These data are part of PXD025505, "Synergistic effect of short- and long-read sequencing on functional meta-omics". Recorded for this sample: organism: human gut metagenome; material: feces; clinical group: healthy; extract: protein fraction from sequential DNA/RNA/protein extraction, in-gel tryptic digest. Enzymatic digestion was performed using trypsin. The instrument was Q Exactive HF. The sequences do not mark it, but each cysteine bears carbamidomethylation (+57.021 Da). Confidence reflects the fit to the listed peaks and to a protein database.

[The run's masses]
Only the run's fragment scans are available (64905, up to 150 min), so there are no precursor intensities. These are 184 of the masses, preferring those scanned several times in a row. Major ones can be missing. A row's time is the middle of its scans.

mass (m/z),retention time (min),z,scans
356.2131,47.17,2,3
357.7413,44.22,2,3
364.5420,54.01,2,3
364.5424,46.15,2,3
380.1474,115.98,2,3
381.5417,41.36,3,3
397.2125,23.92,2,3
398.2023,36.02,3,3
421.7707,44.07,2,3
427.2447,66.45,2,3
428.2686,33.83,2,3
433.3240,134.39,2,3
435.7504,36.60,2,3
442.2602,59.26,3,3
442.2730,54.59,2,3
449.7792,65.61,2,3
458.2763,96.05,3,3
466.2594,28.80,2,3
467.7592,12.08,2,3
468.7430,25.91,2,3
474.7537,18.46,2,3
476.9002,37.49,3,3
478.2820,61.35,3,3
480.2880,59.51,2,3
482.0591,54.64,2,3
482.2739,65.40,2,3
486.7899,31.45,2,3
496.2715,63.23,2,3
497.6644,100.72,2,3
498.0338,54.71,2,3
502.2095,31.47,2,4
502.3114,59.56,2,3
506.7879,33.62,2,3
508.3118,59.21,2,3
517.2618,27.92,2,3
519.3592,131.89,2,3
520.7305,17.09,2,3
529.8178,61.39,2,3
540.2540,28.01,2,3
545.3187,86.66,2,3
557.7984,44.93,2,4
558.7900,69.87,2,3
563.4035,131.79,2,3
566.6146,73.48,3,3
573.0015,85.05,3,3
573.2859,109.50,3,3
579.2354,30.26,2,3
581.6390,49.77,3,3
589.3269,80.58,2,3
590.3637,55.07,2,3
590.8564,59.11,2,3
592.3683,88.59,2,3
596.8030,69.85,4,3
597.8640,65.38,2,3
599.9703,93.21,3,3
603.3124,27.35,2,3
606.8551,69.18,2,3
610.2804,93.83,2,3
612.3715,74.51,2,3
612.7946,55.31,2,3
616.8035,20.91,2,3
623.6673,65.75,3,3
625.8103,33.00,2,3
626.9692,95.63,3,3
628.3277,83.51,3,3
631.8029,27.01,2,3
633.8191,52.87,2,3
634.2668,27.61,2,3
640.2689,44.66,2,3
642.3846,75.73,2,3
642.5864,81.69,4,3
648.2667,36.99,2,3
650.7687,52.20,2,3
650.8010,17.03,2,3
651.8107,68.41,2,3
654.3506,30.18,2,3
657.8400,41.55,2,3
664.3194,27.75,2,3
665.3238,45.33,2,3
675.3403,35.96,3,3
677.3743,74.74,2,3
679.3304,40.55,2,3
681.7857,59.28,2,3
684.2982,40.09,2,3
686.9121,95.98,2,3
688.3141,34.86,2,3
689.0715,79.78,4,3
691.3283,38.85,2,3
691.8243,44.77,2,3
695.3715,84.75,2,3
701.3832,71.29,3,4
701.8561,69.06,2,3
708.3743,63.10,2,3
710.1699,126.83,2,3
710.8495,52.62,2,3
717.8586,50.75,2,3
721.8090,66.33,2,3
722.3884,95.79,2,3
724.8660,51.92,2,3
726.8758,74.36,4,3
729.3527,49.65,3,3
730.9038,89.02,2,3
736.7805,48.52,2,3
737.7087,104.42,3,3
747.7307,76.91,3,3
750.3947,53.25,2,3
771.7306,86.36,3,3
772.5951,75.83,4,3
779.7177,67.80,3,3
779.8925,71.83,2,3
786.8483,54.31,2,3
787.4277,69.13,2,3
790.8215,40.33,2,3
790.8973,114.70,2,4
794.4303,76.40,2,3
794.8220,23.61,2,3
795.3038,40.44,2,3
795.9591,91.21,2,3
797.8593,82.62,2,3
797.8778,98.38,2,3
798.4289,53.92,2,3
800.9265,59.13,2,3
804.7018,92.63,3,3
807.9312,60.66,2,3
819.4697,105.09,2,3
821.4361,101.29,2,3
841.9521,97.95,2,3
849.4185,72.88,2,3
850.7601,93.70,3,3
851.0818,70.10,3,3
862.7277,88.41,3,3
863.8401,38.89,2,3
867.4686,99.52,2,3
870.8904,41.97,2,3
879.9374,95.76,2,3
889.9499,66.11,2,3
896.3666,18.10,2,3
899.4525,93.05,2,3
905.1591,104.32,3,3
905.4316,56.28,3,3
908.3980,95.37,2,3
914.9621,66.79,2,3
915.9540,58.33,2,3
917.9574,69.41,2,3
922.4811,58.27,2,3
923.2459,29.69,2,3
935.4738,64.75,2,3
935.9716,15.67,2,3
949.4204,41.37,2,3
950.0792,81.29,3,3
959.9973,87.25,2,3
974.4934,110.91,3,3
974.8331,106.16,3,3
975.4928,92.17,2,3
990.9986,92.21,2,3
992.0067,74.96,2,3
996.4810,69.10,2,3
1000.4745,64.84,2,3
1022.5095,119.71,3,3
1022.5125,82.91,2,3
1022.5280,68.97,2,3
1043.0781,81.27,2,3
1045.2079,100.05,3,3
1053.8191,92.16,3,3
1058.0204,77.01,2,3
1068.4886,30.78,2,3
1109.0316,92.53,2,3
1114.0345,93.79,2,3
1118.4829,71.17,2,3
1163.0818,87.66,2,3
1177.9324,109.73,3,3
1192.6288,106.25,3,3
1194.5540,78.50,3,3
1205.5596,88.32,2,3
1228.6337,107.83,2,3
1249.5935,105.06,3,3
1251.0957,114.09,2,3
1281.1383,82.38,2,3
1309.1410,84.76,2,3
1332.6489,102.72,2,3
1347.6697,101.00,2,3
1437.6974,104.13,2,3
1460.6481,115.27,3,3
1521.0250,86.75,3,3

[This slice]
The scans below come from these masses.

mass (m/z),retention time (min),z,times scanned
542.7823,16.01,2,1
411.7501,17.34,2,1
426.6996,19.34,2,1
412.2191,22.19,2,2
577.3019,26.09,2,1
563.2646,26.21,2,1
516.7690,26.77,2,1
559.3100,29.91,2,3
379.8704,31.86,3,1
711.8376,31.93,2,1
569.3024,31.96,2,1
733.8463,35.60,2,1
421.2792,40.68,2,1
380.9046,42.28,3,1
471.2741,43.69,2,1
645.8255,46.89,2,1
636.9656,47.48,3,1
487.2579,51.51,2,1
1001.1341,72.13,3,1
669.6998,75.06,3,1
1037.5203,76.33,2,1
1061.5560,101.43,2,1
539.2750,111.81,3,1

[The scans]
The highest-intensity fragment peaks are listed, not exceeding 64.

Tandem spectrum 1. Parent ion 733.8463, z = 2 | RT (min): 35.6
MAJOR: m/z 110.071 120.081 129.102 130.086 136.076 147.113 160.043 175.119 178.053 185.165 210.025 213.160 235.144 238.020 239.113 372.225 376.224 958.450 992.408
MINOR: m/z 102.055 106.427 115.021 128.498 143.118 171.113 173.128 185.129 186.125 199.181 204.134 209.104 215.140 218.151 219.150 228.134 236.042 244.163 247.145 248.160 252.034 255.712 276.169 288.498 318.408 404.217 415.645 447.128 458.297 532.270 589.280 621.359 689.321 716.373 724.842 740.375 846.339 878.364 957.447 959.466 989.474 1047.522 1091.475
Candidates:
  LVYVNCGEGADAAK - 99%
Fragment annotation: y1 +K = 147.113 | y2 +A = 218.151 | y4 +DA = 404.217 | y6 +GA = 532.270 | y9 +CGE = 878.364 | y10 +N = 992.408 | y11 +V = 1091.475 | b2 +LV = 213.160 | b3 +Y = 376.224 | y1-H2O = 129.102 | y1-NH3 = 130.086 | a2 = 185.165 | prec-H2O(2+) = 724.842 | Imm-E = 102.055 | Imm-Y = 136.076

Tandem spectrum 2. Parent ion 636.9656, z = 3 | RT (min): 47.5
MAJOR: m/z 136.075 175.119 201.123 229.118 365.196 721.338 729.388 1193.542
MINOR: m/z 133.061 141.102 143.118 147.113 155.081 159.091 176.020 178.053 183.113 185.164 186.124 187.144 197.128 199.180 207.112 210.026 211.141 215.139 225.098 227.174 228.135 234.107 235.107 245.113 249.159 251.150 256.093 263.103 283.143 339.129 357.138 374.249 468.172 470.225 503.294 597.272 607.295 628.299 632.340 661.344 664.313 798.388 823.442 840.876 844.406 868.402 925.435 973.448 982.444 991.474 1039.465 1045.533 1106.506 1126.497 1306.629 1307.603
Candidates:
  VEDGTTISDFDPEEAKR - 99%
Fragment annotation: y1 +R = 175.119 | y3 +AK = 374.249 | y4 +E = 503.294 | y5 +E = 632.340 | y6 +P = 729.388 | y6(2+) = 365.196 | y7 +D = 844.406 | y8 +F = 991.474 | y9 +D = 1106.506 | y10 +S = 1193.542 | y10(2+) = 597.272 | y11 +I = 1306.629 | y15(2+) = 840.876 | b2 +VE = 229.118 | a2 = 201.123 | TI-CO internal = 187.144 | TI-H2O internal = 197.128 | TI internal = 215.139 | DF-CO internal = 235.107 | DF internal = 263.103

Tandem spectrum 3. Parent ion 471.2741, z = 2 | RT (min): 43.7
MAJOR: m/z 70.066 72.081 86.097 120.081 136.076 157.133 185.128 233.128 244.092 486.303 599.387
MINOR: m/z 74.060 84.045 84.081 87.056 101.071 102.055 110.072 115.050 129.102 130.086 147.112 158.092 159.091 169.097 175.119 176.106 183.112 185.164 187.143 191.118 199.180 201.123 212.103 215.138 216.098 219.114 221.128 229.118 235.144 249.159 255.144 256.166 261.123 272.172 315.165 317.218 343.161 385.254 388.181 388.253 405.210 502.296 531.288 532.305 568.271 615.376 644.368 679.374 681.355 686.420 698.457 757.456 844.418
Candidates:
  GGEVITIPR - 99%
Fragment annotation: y1 +R = 175.119 | y2 +P = 272.172 | y3 +I = 385.254 | y4 +T = 486.303 | y5 +I = 599.387 | y6 +V = 698.457 | b2 +GG = 115.050 | b3 +E = 244.092 | b4 +V = 343.161 | y1-NH3 = 158.092 | y2-NH3 = 255.144 | y4-NH3(2+) = 235.144 | a2 = 87.056 | a3 = 216.098 | a4 = 315.165 | IT-CO internal = 187.143 | EV-CO internal = 201.123 | IT internal = 215.138 | EV internal = 229.118 | Imm-P = 70.066 | Imm-V = 72.081 | Imm-T = 74.060 | Imm-E-H2O = 84.045 | Imm-L/I = 86.097 | Imm-E = 102.055

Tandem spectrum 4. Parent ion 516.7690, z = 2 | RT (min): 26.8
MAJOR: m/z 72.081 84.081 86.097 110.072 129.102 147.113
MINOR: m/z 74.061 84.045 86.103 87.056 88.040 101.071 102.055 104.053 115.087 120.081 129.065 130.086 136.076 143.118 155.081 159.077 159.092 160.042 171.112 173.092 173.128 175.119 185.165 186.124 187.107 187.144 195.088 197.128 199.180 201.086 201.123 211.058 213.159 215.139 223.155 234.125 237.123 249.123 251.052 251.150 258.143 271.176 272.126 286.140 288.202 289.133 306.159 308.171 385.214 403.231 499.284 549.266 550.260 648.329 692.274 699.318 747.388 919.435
Candidates:
  IGDVVSTEGR - 98%
Fragment annotation: y1 +R = 175.119 | y5 = 549.266 | y6 +V = 648.329 | y7 +V = 747.388 | y9 +GD = 919.435 | b2 +IG = 171.112 | b3 +D = 286.140 | b4 +V = 385.214 | a2 = 143.118 | a3 = 258.143 | GDV internal = 272.126 | Imm-V = 72.081 | Imm-T = 74.061 | Imm-E-H2O = 84.045 | Imm-L/I = 86.097 | Imm-D = 88.040 | Imm-E = 102.055

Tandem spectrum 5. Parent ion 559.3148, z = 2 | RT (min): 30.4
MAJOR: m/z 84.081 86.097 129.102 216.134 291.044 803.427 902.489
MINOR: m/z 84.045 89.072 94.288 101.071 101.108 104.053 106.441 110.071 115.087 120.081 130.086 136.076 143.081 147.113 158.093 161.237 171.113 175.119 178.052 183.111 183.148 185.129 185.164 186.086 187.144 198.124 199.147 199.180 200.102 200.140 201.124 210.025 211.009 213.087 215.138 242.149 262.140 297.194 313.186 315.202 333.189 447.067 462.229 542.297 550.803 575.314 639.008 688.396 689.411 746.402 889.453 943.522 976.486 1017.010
Candidates:
  SKVDLLEASR - 99%
Fragment annotation: y1 +R = 175.119 | y3 +AS = 333.189 | y4 +E = 462.229 | y5 +L = 575.314 | y6 +L = 688.396 | y7 +D = 803.427 | y8 +V = 902.489 | b2 +SK = 216.134 | b3 +V = 315.202 | b9 = 943.522 | y1-NH3 = 158.093 | b2-H2O = 198.124 | b3-H2O = 297.194 | prec-NH3(2+) = 550.803 | Imm-E-H2O = 84.045 | Imm-K-NH3 = 84.081 | Imm-L/I = 86.097 | Imm-K = 101.108

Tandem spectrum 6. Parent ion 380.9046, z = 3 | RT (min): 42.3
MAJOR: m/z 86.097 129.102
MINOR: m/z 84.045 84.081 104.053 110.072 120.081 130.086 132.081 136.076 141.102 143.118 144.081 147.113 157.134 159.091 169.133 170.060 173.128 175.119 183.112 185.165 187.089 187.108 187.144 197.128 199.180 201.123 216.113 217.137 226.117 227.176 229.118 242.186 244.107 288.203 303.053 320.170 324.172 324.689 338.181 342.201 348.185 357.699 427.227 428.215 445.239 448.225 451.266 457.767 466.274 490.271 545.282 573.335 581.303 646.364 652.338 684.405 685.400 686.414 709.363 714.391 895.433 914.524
Candidates:
  LIDILKPSNK - 99%
Fragment annotation: y1 +K = 147.113 | y3 +SN = 348.185 | y4 +P = 445.239 | y5 +K = 573.335 | y6 +L = 686.414 | y8 +DI = 914.524 | y8(2+) = 457.767 | b2 +LI = 227.176 | b3 +D = 342.201 | y1-H2O = 129.102 | y1-NH3 = 130.086 | y4-H2O = 427.227 | y4-NH3 = 428.215 | a2 = 199.180 | ID-CO internal = 201.123 | ID internal = 229.118 | LK internal = 242.186 | Imm-K-NH3 = 84.081 | Imm-L/I = 86.097
Probably mixed in: IMGWADKYR/3 at m/z 380.53, with y1 = 175.119 | y2 = 338.181 | y3 = 466.274 | y4 = 581.303 | y5 = 652.338 | y7 = 895.433

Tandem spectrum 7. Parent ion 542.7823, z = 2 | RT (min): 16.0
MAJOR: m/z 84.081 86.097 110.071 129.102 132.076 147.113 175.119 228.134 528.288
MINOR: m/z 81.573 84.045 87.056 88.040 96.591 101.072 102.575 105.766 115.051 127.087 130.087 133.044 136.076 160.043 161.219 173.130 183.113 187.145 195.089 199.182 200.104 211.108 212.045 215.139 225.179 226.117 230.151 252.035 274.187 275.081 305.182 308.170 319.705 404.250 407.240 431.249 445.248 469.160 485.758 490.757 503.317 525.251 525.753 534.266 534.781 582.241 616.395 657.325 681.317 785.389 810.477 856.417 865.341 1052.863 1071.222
Candidates:
  NCGHIVVGTK - 99%
Fragment annotation: y1 +K = 147.113 | y3 +GT = 305.182 | y4 +V = 404.250 | y5 +V = 503.317 | y6 +I = 616.395 | y8 +GH = 810.477 | y9(2+) +C = 485.758 | b2 +NC = 275.081 | b4 +GH = 469.160 | b5 +I = 582.241 | b6 +V = 681.317 | y1-H2O = 129.102 | y1-NH3 = 130.087 | y2-H2O = 230.151 | a1 = 87.056 | prec-NH3(2+) = 534.266 | GHI internal = 308.170 | GHIV internal = 407.240 | Imm-K-NH3 = 84.081 | Imm-L/I = 86.097 | Imm-H = 110.071 | Imm-C(cam) = 133.044

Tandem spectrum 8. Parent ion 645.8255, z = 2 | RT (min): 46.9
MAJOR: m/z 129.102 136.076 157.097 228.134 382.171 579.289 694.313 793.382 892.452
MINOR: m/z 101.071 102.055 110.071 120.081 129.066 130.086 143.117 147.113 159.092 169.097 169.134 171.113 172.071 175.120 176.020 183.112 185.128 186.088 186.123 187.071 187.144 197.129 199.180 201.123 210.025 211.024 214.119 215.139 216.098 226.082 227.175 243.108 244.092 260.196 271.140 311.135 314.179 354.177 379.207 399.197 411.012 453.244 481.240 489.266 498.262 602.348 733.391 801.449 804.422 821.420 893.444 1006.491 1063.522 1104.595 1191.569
Candidates:
  VGAGNVVDAEGFR - 99%
Fragment annotation: y1 +R = 175.120 | y3 +GF = 379.207 | y5 +AE = 579.289 | y6 +D = 694.313 | y7 +V = 793.382 | y8 +V = 892.452 | y9 +N = 1006.491 | y10 +G = 1063.522 | y12 +GA = 1191.569 | b2 +VG = 157.097 | b3 +A = 228.134 | b5 +GN = 399.197 | b6 +V = 498.262 | b5-NH3 = 382.171 | b6-NH3 = 481.240 | a2 = 129.102 | GA-CO internal = 101.071 | GA internal = 129.066 | GN internal = 172.071 | GAG internal = 186.088 | NV-CO internal = 186.123 | DA internal = 187.071 | NV internal = 214.119 | AGN internal = 243.108 | GNV internal = 271.140 | Imm-E = 102.055 | Imm-F = 120.081

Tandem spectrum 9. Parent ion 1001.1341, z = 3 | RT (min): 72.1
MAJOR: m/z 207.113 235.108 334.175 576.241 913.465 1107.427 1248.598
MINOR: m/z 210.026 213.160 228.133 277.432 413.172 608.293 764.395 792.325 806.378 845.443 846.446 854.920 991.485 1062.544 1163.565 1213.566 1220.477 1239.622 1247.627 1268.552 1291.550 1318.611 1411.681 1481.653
Candidates:
  SFVIQLAGHKGDNPEDAIWESEYHQE picked at isotope +2 - 90%
Fragment annotation: y3 +HQE = 413.172 | y4 +Y = 576.241 | y6 +SE = 792.325 | y8 +WE = 1107.427 | y10 +AI = 1291.550 | b2 +SF = 235.108 | b3 +V = 334.175 | b16(2+) = 854.920 | y22-NH3(2+) = 1268.552 | a2 = 207.113 | VI internal = 213.160

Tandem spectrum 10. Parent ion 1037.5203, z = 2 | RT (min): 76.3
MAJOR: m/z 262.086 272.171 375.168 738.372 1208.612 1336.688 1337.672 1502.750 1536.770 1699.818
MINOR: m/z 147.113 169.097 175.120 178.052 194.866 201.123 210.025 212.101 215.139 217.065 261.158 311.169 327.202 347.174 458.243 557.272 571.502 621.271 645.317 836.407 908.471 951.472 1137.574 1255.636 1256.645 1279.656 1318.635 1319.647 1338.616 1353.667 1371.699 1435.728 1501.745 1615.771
Candidates:
  M[Oxidation]NIYTVGAATQGLSNYLNK - 99%
Fragment annotation: y1 +K = 147.113 | y2 +N = 261.158 | y6 = 738.372 | y8 +GL = 908.471 | y10 +TQ = 1137.574 | y11 +A = 1208.612 | y12 +A = 1279.656 | y13 +G = 1336.688 | y14 +V = 1435.728 | y15 +T = 1536.770 | b2 +M[Oxidation]N = 262.086 | b3 +I = 375.168 | b3-CH4SO = 311.169 | b5-H2O = 621.271 | b13-H2O = 1318.635 | b13-NH3 = 1319.647 | a3 = 347.174 | TV internal = 201.123

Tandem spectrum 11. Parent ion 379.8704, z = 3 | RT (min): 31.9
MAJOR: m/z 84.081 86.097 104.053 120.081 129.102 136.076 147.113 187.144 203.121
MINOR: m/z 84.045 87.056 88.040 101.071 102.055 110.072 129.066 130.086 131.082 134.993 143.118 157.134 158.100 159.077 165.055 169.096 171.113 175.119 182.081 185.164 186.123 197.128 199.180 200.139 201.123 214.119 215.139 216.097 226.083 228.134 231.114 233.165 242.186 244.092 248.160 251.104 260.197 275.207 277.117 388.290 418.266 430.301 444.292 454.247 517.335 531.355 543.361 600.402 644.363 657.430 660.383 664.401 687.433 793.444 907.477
Candidates:
  MVNEFEIKK - 99%
Fragment annotation: y1 +K = 147.113 | y2 +K = 275.207 | y3 +I = 388.290 | y4 +E = 517.335 | y5 +F = 664.401 | y6 +E = 793.444 | y7(2+) +N = 454.247 | b2 +MV = 231.114 | y1-H2O = 129.102 | y1-NH3 = 130.086 | a2 = 203.121 | Imm-E-H2O = 84.045 | Imm-K-NH3 = 84.081 | Imm-L/I = 86.097 | Imm-N = 87.056 | Imm-E = 102.055 | Imm-M = 104.053 | Imm-F = 120.081

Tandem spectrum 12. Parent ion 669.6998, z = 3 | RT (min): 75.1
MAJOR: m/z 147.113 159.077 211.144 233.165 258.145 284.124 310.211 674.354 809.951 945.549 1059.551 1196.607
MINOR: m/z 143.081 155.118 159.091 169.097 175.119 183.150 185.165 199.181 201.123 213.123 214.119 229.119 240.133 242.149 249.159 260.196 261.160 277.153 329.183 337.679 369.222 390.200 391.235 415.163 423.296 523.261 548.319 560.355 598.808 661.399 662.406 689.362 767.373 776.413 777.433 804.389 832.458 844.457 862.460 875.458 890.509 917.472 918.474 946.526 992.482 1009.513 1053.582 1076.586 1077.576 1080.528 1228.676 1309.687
Candidates:
  TGVMPLVLHGGTGIPADMIK - 99%
Fragment annotation: y1 +K = 147.113 | y2 +I = 260.196 | y3 +M = 391.235 | y6 +PAD = 674.354 | y6(2+) = 337.679 | y8 +GI = 844.457 | y11 +GGT = 1059.551 | y12 +H = 1196.607 | y12(2+) = 598.808 | y13 +L = 1309.687 | y16(2+) +PLV = 809.951 | b2 +TG = 159.077 | b3 +V = 258.145 | b3-H2O = 240.133 | PA internal = 169.097 | PL-CO internal = 183.150 | PL internal = 211.144 | PAD internal = 284.124 | PLV internal = 310.211 | GTGI internal = 329.183 | PADM internal = 415.163 | PLVL internal = 423.296 | PLVLH internal = 560.355

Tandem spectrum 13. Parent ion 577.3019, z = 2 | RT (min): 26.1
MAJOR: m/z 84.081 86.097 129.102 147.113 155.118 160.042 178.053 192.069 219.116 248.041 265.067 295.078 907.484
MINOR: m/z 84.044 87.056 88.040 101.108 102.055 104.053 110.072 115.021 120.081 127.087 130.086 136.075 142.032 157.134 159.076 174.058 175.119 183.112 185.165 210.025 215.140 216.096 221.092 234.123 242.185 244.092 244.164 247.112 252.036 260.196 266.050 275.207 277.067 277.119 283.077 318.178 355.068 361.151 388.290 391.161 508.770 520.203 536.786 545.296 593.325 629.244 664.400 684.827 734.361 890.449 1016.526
Compared with scan 11, this peptide measures about 16.00 Da heavier. Recurring here: that scan's y1, y2, y3 and y5. Moved by the same mass: scan 11's b2 to 247.112.
Candidates:
  M[Oxidation]VNEFEIKK - 99%
Fragment annotation: y1 +K = 147.113 | y2 +K = 275.207 | y3 +I = 388.290 | y5 +FE = 664.400 | y7 +NE = 907.484 | b2 +M[Oxidation]V = 247.112 | b3 +N = 361.151 | y1-H2O = 129.102 | y1-NH3 = 130.086 | y7-NH3 = 890.449 | b2-CH4SO = 183.112 | a2 = 219.116 | prec-CH4SO(2+) = 545.296 | NEF internal = 391.161 | NEFE internal = 520.203 | Imm-E-H2O = 84.044 | Imm-K-NH3 = 84.081 | Imm-L/I = 86.097 | Imm-N = 87.056 | Imm-K = 101.108 | Imm-E = 102.055 | Imm-M = 104.053 | Imm-F = 120.081

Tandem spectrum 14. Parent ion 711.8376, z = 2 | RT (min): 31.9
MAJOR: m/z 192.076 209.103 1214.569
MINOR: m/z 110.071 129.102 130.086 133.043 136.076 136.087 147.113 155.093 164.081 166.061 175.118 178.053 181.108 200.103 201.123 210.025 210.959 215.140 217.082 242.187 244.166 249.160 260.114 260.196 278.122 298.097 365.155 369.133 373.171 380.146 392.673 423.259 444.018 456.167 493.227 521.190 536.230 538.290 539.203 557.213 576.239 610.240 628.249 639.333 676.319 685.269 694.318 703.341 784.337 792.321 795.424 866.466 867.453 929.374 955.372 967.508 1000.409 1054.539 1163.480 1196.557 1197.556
Candidates:
  AHCSTAGVTDYIK - 99%
Fragment annotation: y1 +K = 147.113 | y2 +I = 260.196 | y3 +Y = 423.259 | y4 +D = 538.290 | y5 +T = 639.333 | y7 +GV = 795.424 | y8 +A = 866.466 | y9 +T = 967.508 | y10 +S = 1054.539 | y11 +C = 1214.569 | y12(2+) +H = 676.319 | b2 +AH = 209.103 | b3 +C = 369.133 | b4 +S = 456.167 | b5 +T = 557.213 | b6 +A = 628.249 | b7 +G = 685.269 | b8 +V = 784.337 | b8(2+) = 392.673 | b10 +TD = 1000.409 | b11 +Y = 1163.480 | y1-H2O = 129.102 | y1-NH3 = 130.086 | y2-H2O = 242.187 | y11-H2O = 1196.557 | b5-H2O = 539.203 | b6-H2O = 610.240 | a2 = 181.108 | VT internal = 201.123 | TD internal = 217.082 | HC internal = 298.097 | GVTD internal = 373.171 | TDY internal = 380.146 | TDYI internal = 493.227 | Imm-H = 110.071 | Imm-C(cam) = 133.043 | Imm-Y = 136.076

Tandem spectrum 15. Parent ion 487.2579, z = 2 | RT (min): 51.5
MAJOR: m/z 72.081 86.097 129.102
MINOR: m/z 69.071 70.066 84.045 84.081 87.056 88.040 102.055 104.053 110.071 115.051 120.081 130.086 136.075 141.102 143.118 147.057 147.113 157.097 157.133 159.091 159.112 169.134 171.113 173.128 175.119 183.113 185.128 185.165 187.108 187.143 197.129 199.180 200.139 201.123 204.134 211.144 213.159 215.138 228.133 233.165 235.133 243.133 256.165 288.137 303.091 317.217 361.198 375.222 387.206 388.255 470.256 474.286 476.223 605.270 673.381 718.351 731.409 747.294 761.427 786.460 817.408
Candidates:
  GVVIEDWR - 99%
Fragment annotation: y1 +R = 175.119 | y2 +W = 361.198 | y3 +D = 476.223 | y4 +E = 605.270 | y5 +I = 718.351 | b2 +GV = 157.097 | b3 +V = 256.165 | a2 = 129.102 | VI-CO internal = 185.165 | VI internal = 213.159 | IE-CO internal = 215.138 | IE internal = 243.133 | Imm-V = 72.081 | Imm-E-H2O = 84.045 | Imm-L/I = 86.097 | Imm-D = 88.040 | Imm-E = 102.055 | Imm-W = 159.091

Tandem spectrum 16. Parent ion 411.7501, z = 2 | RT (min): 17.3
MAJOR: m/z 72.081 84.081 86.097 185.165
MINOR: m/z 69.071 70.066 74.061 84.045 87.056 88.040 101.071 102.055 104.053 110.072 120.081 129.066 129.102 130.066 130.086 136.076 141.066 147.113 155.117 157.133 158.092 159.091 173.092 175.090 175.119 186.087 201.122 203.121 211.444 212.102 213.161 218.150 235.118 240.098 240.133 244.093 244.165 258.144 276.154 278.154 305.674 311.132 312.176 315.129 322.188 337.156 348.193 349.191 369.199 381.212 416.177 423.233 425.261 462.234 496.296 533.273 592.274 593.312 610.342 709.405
Candidates:
  IVNALHR - 50%
  LVNALHR - 50%
The I/L forms fit the peaks equally well.
Fragment annotation (best match): y1 +R = 175.119 | y2 +H = 312.176 | y3 +L = 425.261 | y4 +A = 496.296 | y5 +N = 610.342 | y5(2+) = 305.674 | y6 +V = 709.405 | b2 +IV = 213.161 | y1-NH3 = 158.092 | y5-NH3 = 593.312 | b4-NH3 = 381.212 | a2 = 185.165 | NA internal = 186.087 | ALH internal = 322.188 | Imm-V = 72.081 | Imm-L/I = 86.097 | Imm-N = 87.056 | Imm-H = 110.072

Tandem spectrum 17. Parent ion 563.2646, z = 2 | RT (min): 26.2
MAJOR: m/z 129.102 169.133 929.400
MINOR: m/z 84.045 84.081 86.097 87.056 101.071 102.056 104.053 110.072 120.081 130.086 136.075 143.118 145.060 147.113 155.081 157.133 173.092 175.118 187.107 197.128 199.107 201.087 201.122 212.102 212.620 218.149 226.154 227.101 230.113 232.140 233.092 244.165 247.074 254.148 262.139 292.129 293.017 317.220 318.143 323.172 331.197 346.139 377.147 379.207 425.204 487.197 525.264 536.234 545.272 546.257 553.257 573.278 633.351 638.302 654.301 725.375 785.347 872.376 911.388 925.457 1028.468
Candidates:
  PVGSMTQYDK - 99%
Fragment annotation: y1 +K = 147.113 | y2 +D = 262.139 | y3 +Y = 425.204 | y4 +Q = 553.257 | y5 +T = 654.301 | y6 +M = 785.347 | y7 +S = 872.376 | y8 +G = 929.400 | y9 +V = 1028.468 | b2 +PV = 197.128 | b3 +G = 254.148 | b6 +SMT = 573.278 | y1-H2O = 129.102 | y1-NH3 = 130.086 | y4-NH3 = 536.234 | y8-H2O = 911.388 | b4-H2O = 323.172 | a2 = 169.133 | a3 = 226.154 | a6 = 545.272 | GS internal = 145.060 | TQ-H2O internal = 212.102 | TQ internal = 230.113 | QY internal = 292.129 | GSMT internal = 377.147 | Imm-Q-NH3 = 84.045 | Imm-K-NH3 = 84.081 | Imm-Q = 101.071 | Imm-M = 104.053 | Imm-Y = 136.075

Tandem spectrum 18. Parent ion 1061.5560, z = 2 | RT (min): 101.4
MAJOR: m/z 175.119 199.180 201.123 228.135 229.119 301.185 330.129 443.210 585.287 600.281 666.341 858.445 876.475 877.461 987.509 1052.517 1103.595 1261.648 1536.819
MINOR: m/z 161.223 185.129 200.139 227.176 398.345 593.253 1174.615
Candidates:
  DVDIAAFQSAVQPIYENLK picked at isotope +1 - 90%
Fragment annotation: y5 = 666.341 | y7 +PI = 876.475 | y9 +VQ = 1103.595 | y10 +A = 1174.615 | y11 +S = 1261.648 | y13 +FQ = 1536.819 | b3 +DVD = 330.129 | b4 +I = 443.210 | b6 +AA = 585.287 | y8-NH3 = 987.509 | prec-NH3(2+) = 1052.517 | VQ-CO internal = 200.139 | DI-CO internal = 201.123 | VQ internal = 228.135 | DI internal = 229.119

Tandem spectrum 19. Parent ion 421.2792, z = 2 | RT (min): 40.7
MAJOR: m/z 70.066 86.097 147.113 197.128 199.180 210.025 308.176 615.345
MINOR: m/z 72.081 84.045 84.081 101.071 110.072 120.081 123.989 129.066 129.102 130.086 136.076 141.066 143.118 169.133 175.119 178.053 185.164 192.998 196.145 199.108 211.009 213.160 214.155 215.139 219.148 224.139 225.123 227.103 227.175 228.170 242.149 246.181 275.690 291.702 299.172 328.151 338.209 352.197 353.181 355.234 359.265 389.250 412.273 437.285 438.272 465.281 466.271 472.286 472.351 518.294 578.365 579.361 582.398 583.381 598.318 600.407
Candidates:
  QLQIIVK - 99%
Fragment annotation: y1 +K = 147.113 | y2 +V = 246.181 | y3 +I = 359.265 | y4 +I = 472.351 | y5 +Q = 600.407 | b2 +QL = 242.149 | y1-H2O = 129.102 | y1-NH3 = 130.086 | y2-H2O = 228.170 | y5-NH3 = 583.381 | b2-H2O = 224.139 | b2-NH3 = 225.123 | b3-H2O = 352.197 | b3-NH3 = 353.181 | b4-H2O = 465.281 | b5-H2O = 578.365 | a1 = 101.071 | a2 = 214.155 | prec-H2O(2+) = 412.273 | IV-CO internal = 185.164 | II-CO internal = 199.180 | IV internal = 213.160 | II internal = 227.175 | LQI internal = 355.234 | Imm-V = 72.081 | Imm-Q-NH3 = 84.045 | Imm-K-NH3 = 84.081 | Imm-L/I = 86.097

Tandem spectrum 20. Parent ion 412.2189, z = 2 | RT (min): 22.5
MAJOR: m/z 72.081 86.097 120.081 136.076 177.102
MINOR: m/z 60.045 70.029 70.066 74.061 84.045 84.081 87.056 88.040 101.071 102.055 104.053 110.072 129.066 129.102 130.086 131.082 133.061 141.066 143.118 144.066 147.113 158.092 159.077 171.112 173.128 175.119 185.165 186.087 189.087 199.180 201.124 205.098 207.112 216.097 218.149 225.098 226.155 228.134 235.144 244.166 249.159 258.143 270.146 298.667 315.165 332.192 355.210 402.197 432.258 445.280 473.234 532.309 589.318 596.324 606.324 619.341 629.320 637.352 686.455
Candidates:
  GFSSINAK - 99%
Fragment annotation: y1 +K = 147.113 | y2 +A = 218.149 | y3 +N = 332.192 | y4 +I = 445.280 | y5 +S = 532.309 | y6 +S = 619.341 | b2 +GF = 205.098 | y1-H2O = 129.102 | y1-NH3 = 130.086 | y2-NH3 = 201.124 | y3-NH3 = 315.165 | y5-NH3(2+) = 258.143 | a2 = 177.102 | NA-CO internal = 158.092 | NA internal = 186.087 | IN internal = 228.134 | SSIN internal = 402.197 | Imm-S = 60.045 | Imm-K-NH3 = 84.081 | Imm-L/I = 86.097 | Imm-N = 87.056 | Imm-F = 120.081

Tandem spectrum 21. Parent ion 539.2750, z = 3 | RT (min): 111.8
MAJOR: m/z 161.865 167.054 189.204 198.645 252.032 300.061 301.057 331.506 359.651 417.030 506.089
Candidates:
  M[Oxidation]PMVENLYKRYR - 35%
  MPM[Oxidation]VENLYKRYR - 25%
Same sequence; the site is what is uncertain.
Fragment annotation (best match): -

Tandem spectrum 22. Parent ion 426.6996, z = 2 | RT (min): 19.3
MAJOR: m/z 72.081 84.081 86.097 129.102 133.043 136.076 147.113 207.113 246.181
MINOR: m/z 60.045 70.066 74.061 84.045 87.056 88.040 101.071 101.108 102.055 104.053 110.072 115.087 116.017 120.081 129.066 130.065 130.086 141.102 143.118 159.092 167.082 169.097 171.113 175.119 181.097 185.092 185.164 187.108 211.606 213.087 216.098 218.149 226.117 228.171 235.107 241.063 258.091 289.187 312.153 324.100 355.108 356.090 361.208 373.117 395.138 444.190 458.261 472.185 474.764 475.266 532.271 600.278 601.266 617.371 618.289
Candidates:
  AYCPDVK - 99%
Fragment annotation: y1 +K = 147.113 | y2 +V = 246.181 | y3 +D = 361.208 | y4 +P = 458.261 | y5 +C = 618.289 | b2 +AY = 235.107 | b3 +C = 395.138 | y1-H2O = 129.102 | y1-NH3 = 130.086 | y2-H2O = 228.171 | y5-H2O = 600.278 | y5-NH3 = 601.266 | a2 = 207.113 | PD-CO internal = 185.092 | PD internal = 213.087 | CP internal = 258.091 | PDV internal = 312.153 | YC internal = 324.100 | CPD internal = 373.117 | CPDV internal = 472.185 | Imm-P = 70.066 | Imm-V = 72.081 | Imm-K-NH3 = 84.081 | Imm-D = 88.040 | Imm-K = 101.108 | Imm-C(cam) = 133.043 | Imm-Y = 136.076

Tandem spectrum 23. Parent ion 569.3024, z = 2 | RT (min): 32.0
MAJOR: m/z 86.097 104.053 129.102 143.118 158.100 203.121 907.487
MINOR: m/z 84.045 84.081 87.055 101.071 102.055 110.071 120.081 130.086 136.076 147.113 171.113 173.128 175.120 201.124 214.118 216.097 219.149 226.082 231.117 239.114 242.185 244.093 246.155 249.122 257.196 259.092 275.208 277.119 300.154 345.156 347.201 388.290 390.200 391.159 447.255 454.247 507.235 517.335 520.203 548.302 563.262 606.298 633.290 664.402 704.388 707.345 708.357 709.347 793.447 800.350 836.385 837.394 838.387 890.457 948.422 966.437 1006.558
The same neutral mass as scan 11, at another charge and at about the same time. Shared peaks include that scan's b2, y1, y2, y3, y4, y5, y6 and y7(2+).
Candidates:
  MVNEFEIKK - 99%
Fragment annotation: y1 +K = 147.113 | y2 +K = 275.208 | y3 +I = 388.290 | y4 +E = 517.335 | y5 +F = 664.402 | y6 +E = 793.447 | y7 +N = 907.487 | y7(2+) = 454.247 | y8 +V = 1006.558 | b2 +MV = 231.117 | b3 +N = 345.156 | y1-H2O = 129.102 | y1-NH3 = 130.086 | y2-H2O = 257.196 | y7-NH3 = 890.457 | a2 = 203.121 | VN internal = 214.118 | NE-CO internal = 216.097 | NE-H2O internal = 226.082 | IK internal = 242.185 | NE internal = 244.093 | EF-CO internal = 249.122 | EF internal = 277.119 | FEI internal = 390.200 | NEF internal = 391.159 | NEFE internal = 520.203 | Imm-E-H2O = 84.045 | Imm-K-NH3 = 84.081 | Imm-L/I = 86.097 | Imm-N = 87.055 | Imm-E = 102.055 | Imm-M = 104.053 | Imm-F = 120.081

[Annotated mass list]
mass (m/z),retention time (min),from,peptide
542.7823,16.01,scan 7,NCGHIVVGTK
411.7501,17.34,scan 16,IVNALHR (I or L uncertain)
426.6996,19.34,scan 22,AYCPDVK
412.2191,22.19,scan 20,GFSSINAK
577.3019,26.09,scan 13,M[Oxidation]VNEFEIKK
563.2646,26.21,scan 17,PVGSMTQYDK
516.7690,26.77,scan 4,IGDVVSTEGR
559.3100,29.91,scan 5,SKVDLLEASR
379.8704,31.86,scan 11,MVNEFEIKK
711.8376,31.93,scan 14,AHCSTAGVTDYIK
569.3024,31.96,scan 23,MVNEFEIKK
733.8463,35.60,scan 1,LVYVNCGEGADAAK
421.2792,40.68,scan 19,QLQIIVK
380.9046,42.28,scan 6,LIDILKPSNK
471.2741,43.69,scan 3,GGEVITIPR
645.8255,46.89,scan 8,VGAGNVVDAEGFR
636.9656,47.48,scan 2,VEDGTTISDFDPEEAKR
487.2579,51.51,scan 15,GVVIEDWR
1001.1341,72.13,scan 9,SFVIQLAGHKGDNPEDAIWESEYHQE picked at isotope +2
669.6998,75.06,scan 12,TGVMPLVLHGGTGIPADMIK
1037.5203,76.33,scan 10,M[Oxidation]NIYTVGAATQGLSNYLNK
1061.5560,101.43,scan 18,DVDIAAFQSAVQPIYENLK picked at isotope +1
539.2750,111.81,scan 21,M[Oxidation]PMVENLYKRYR (only a guess)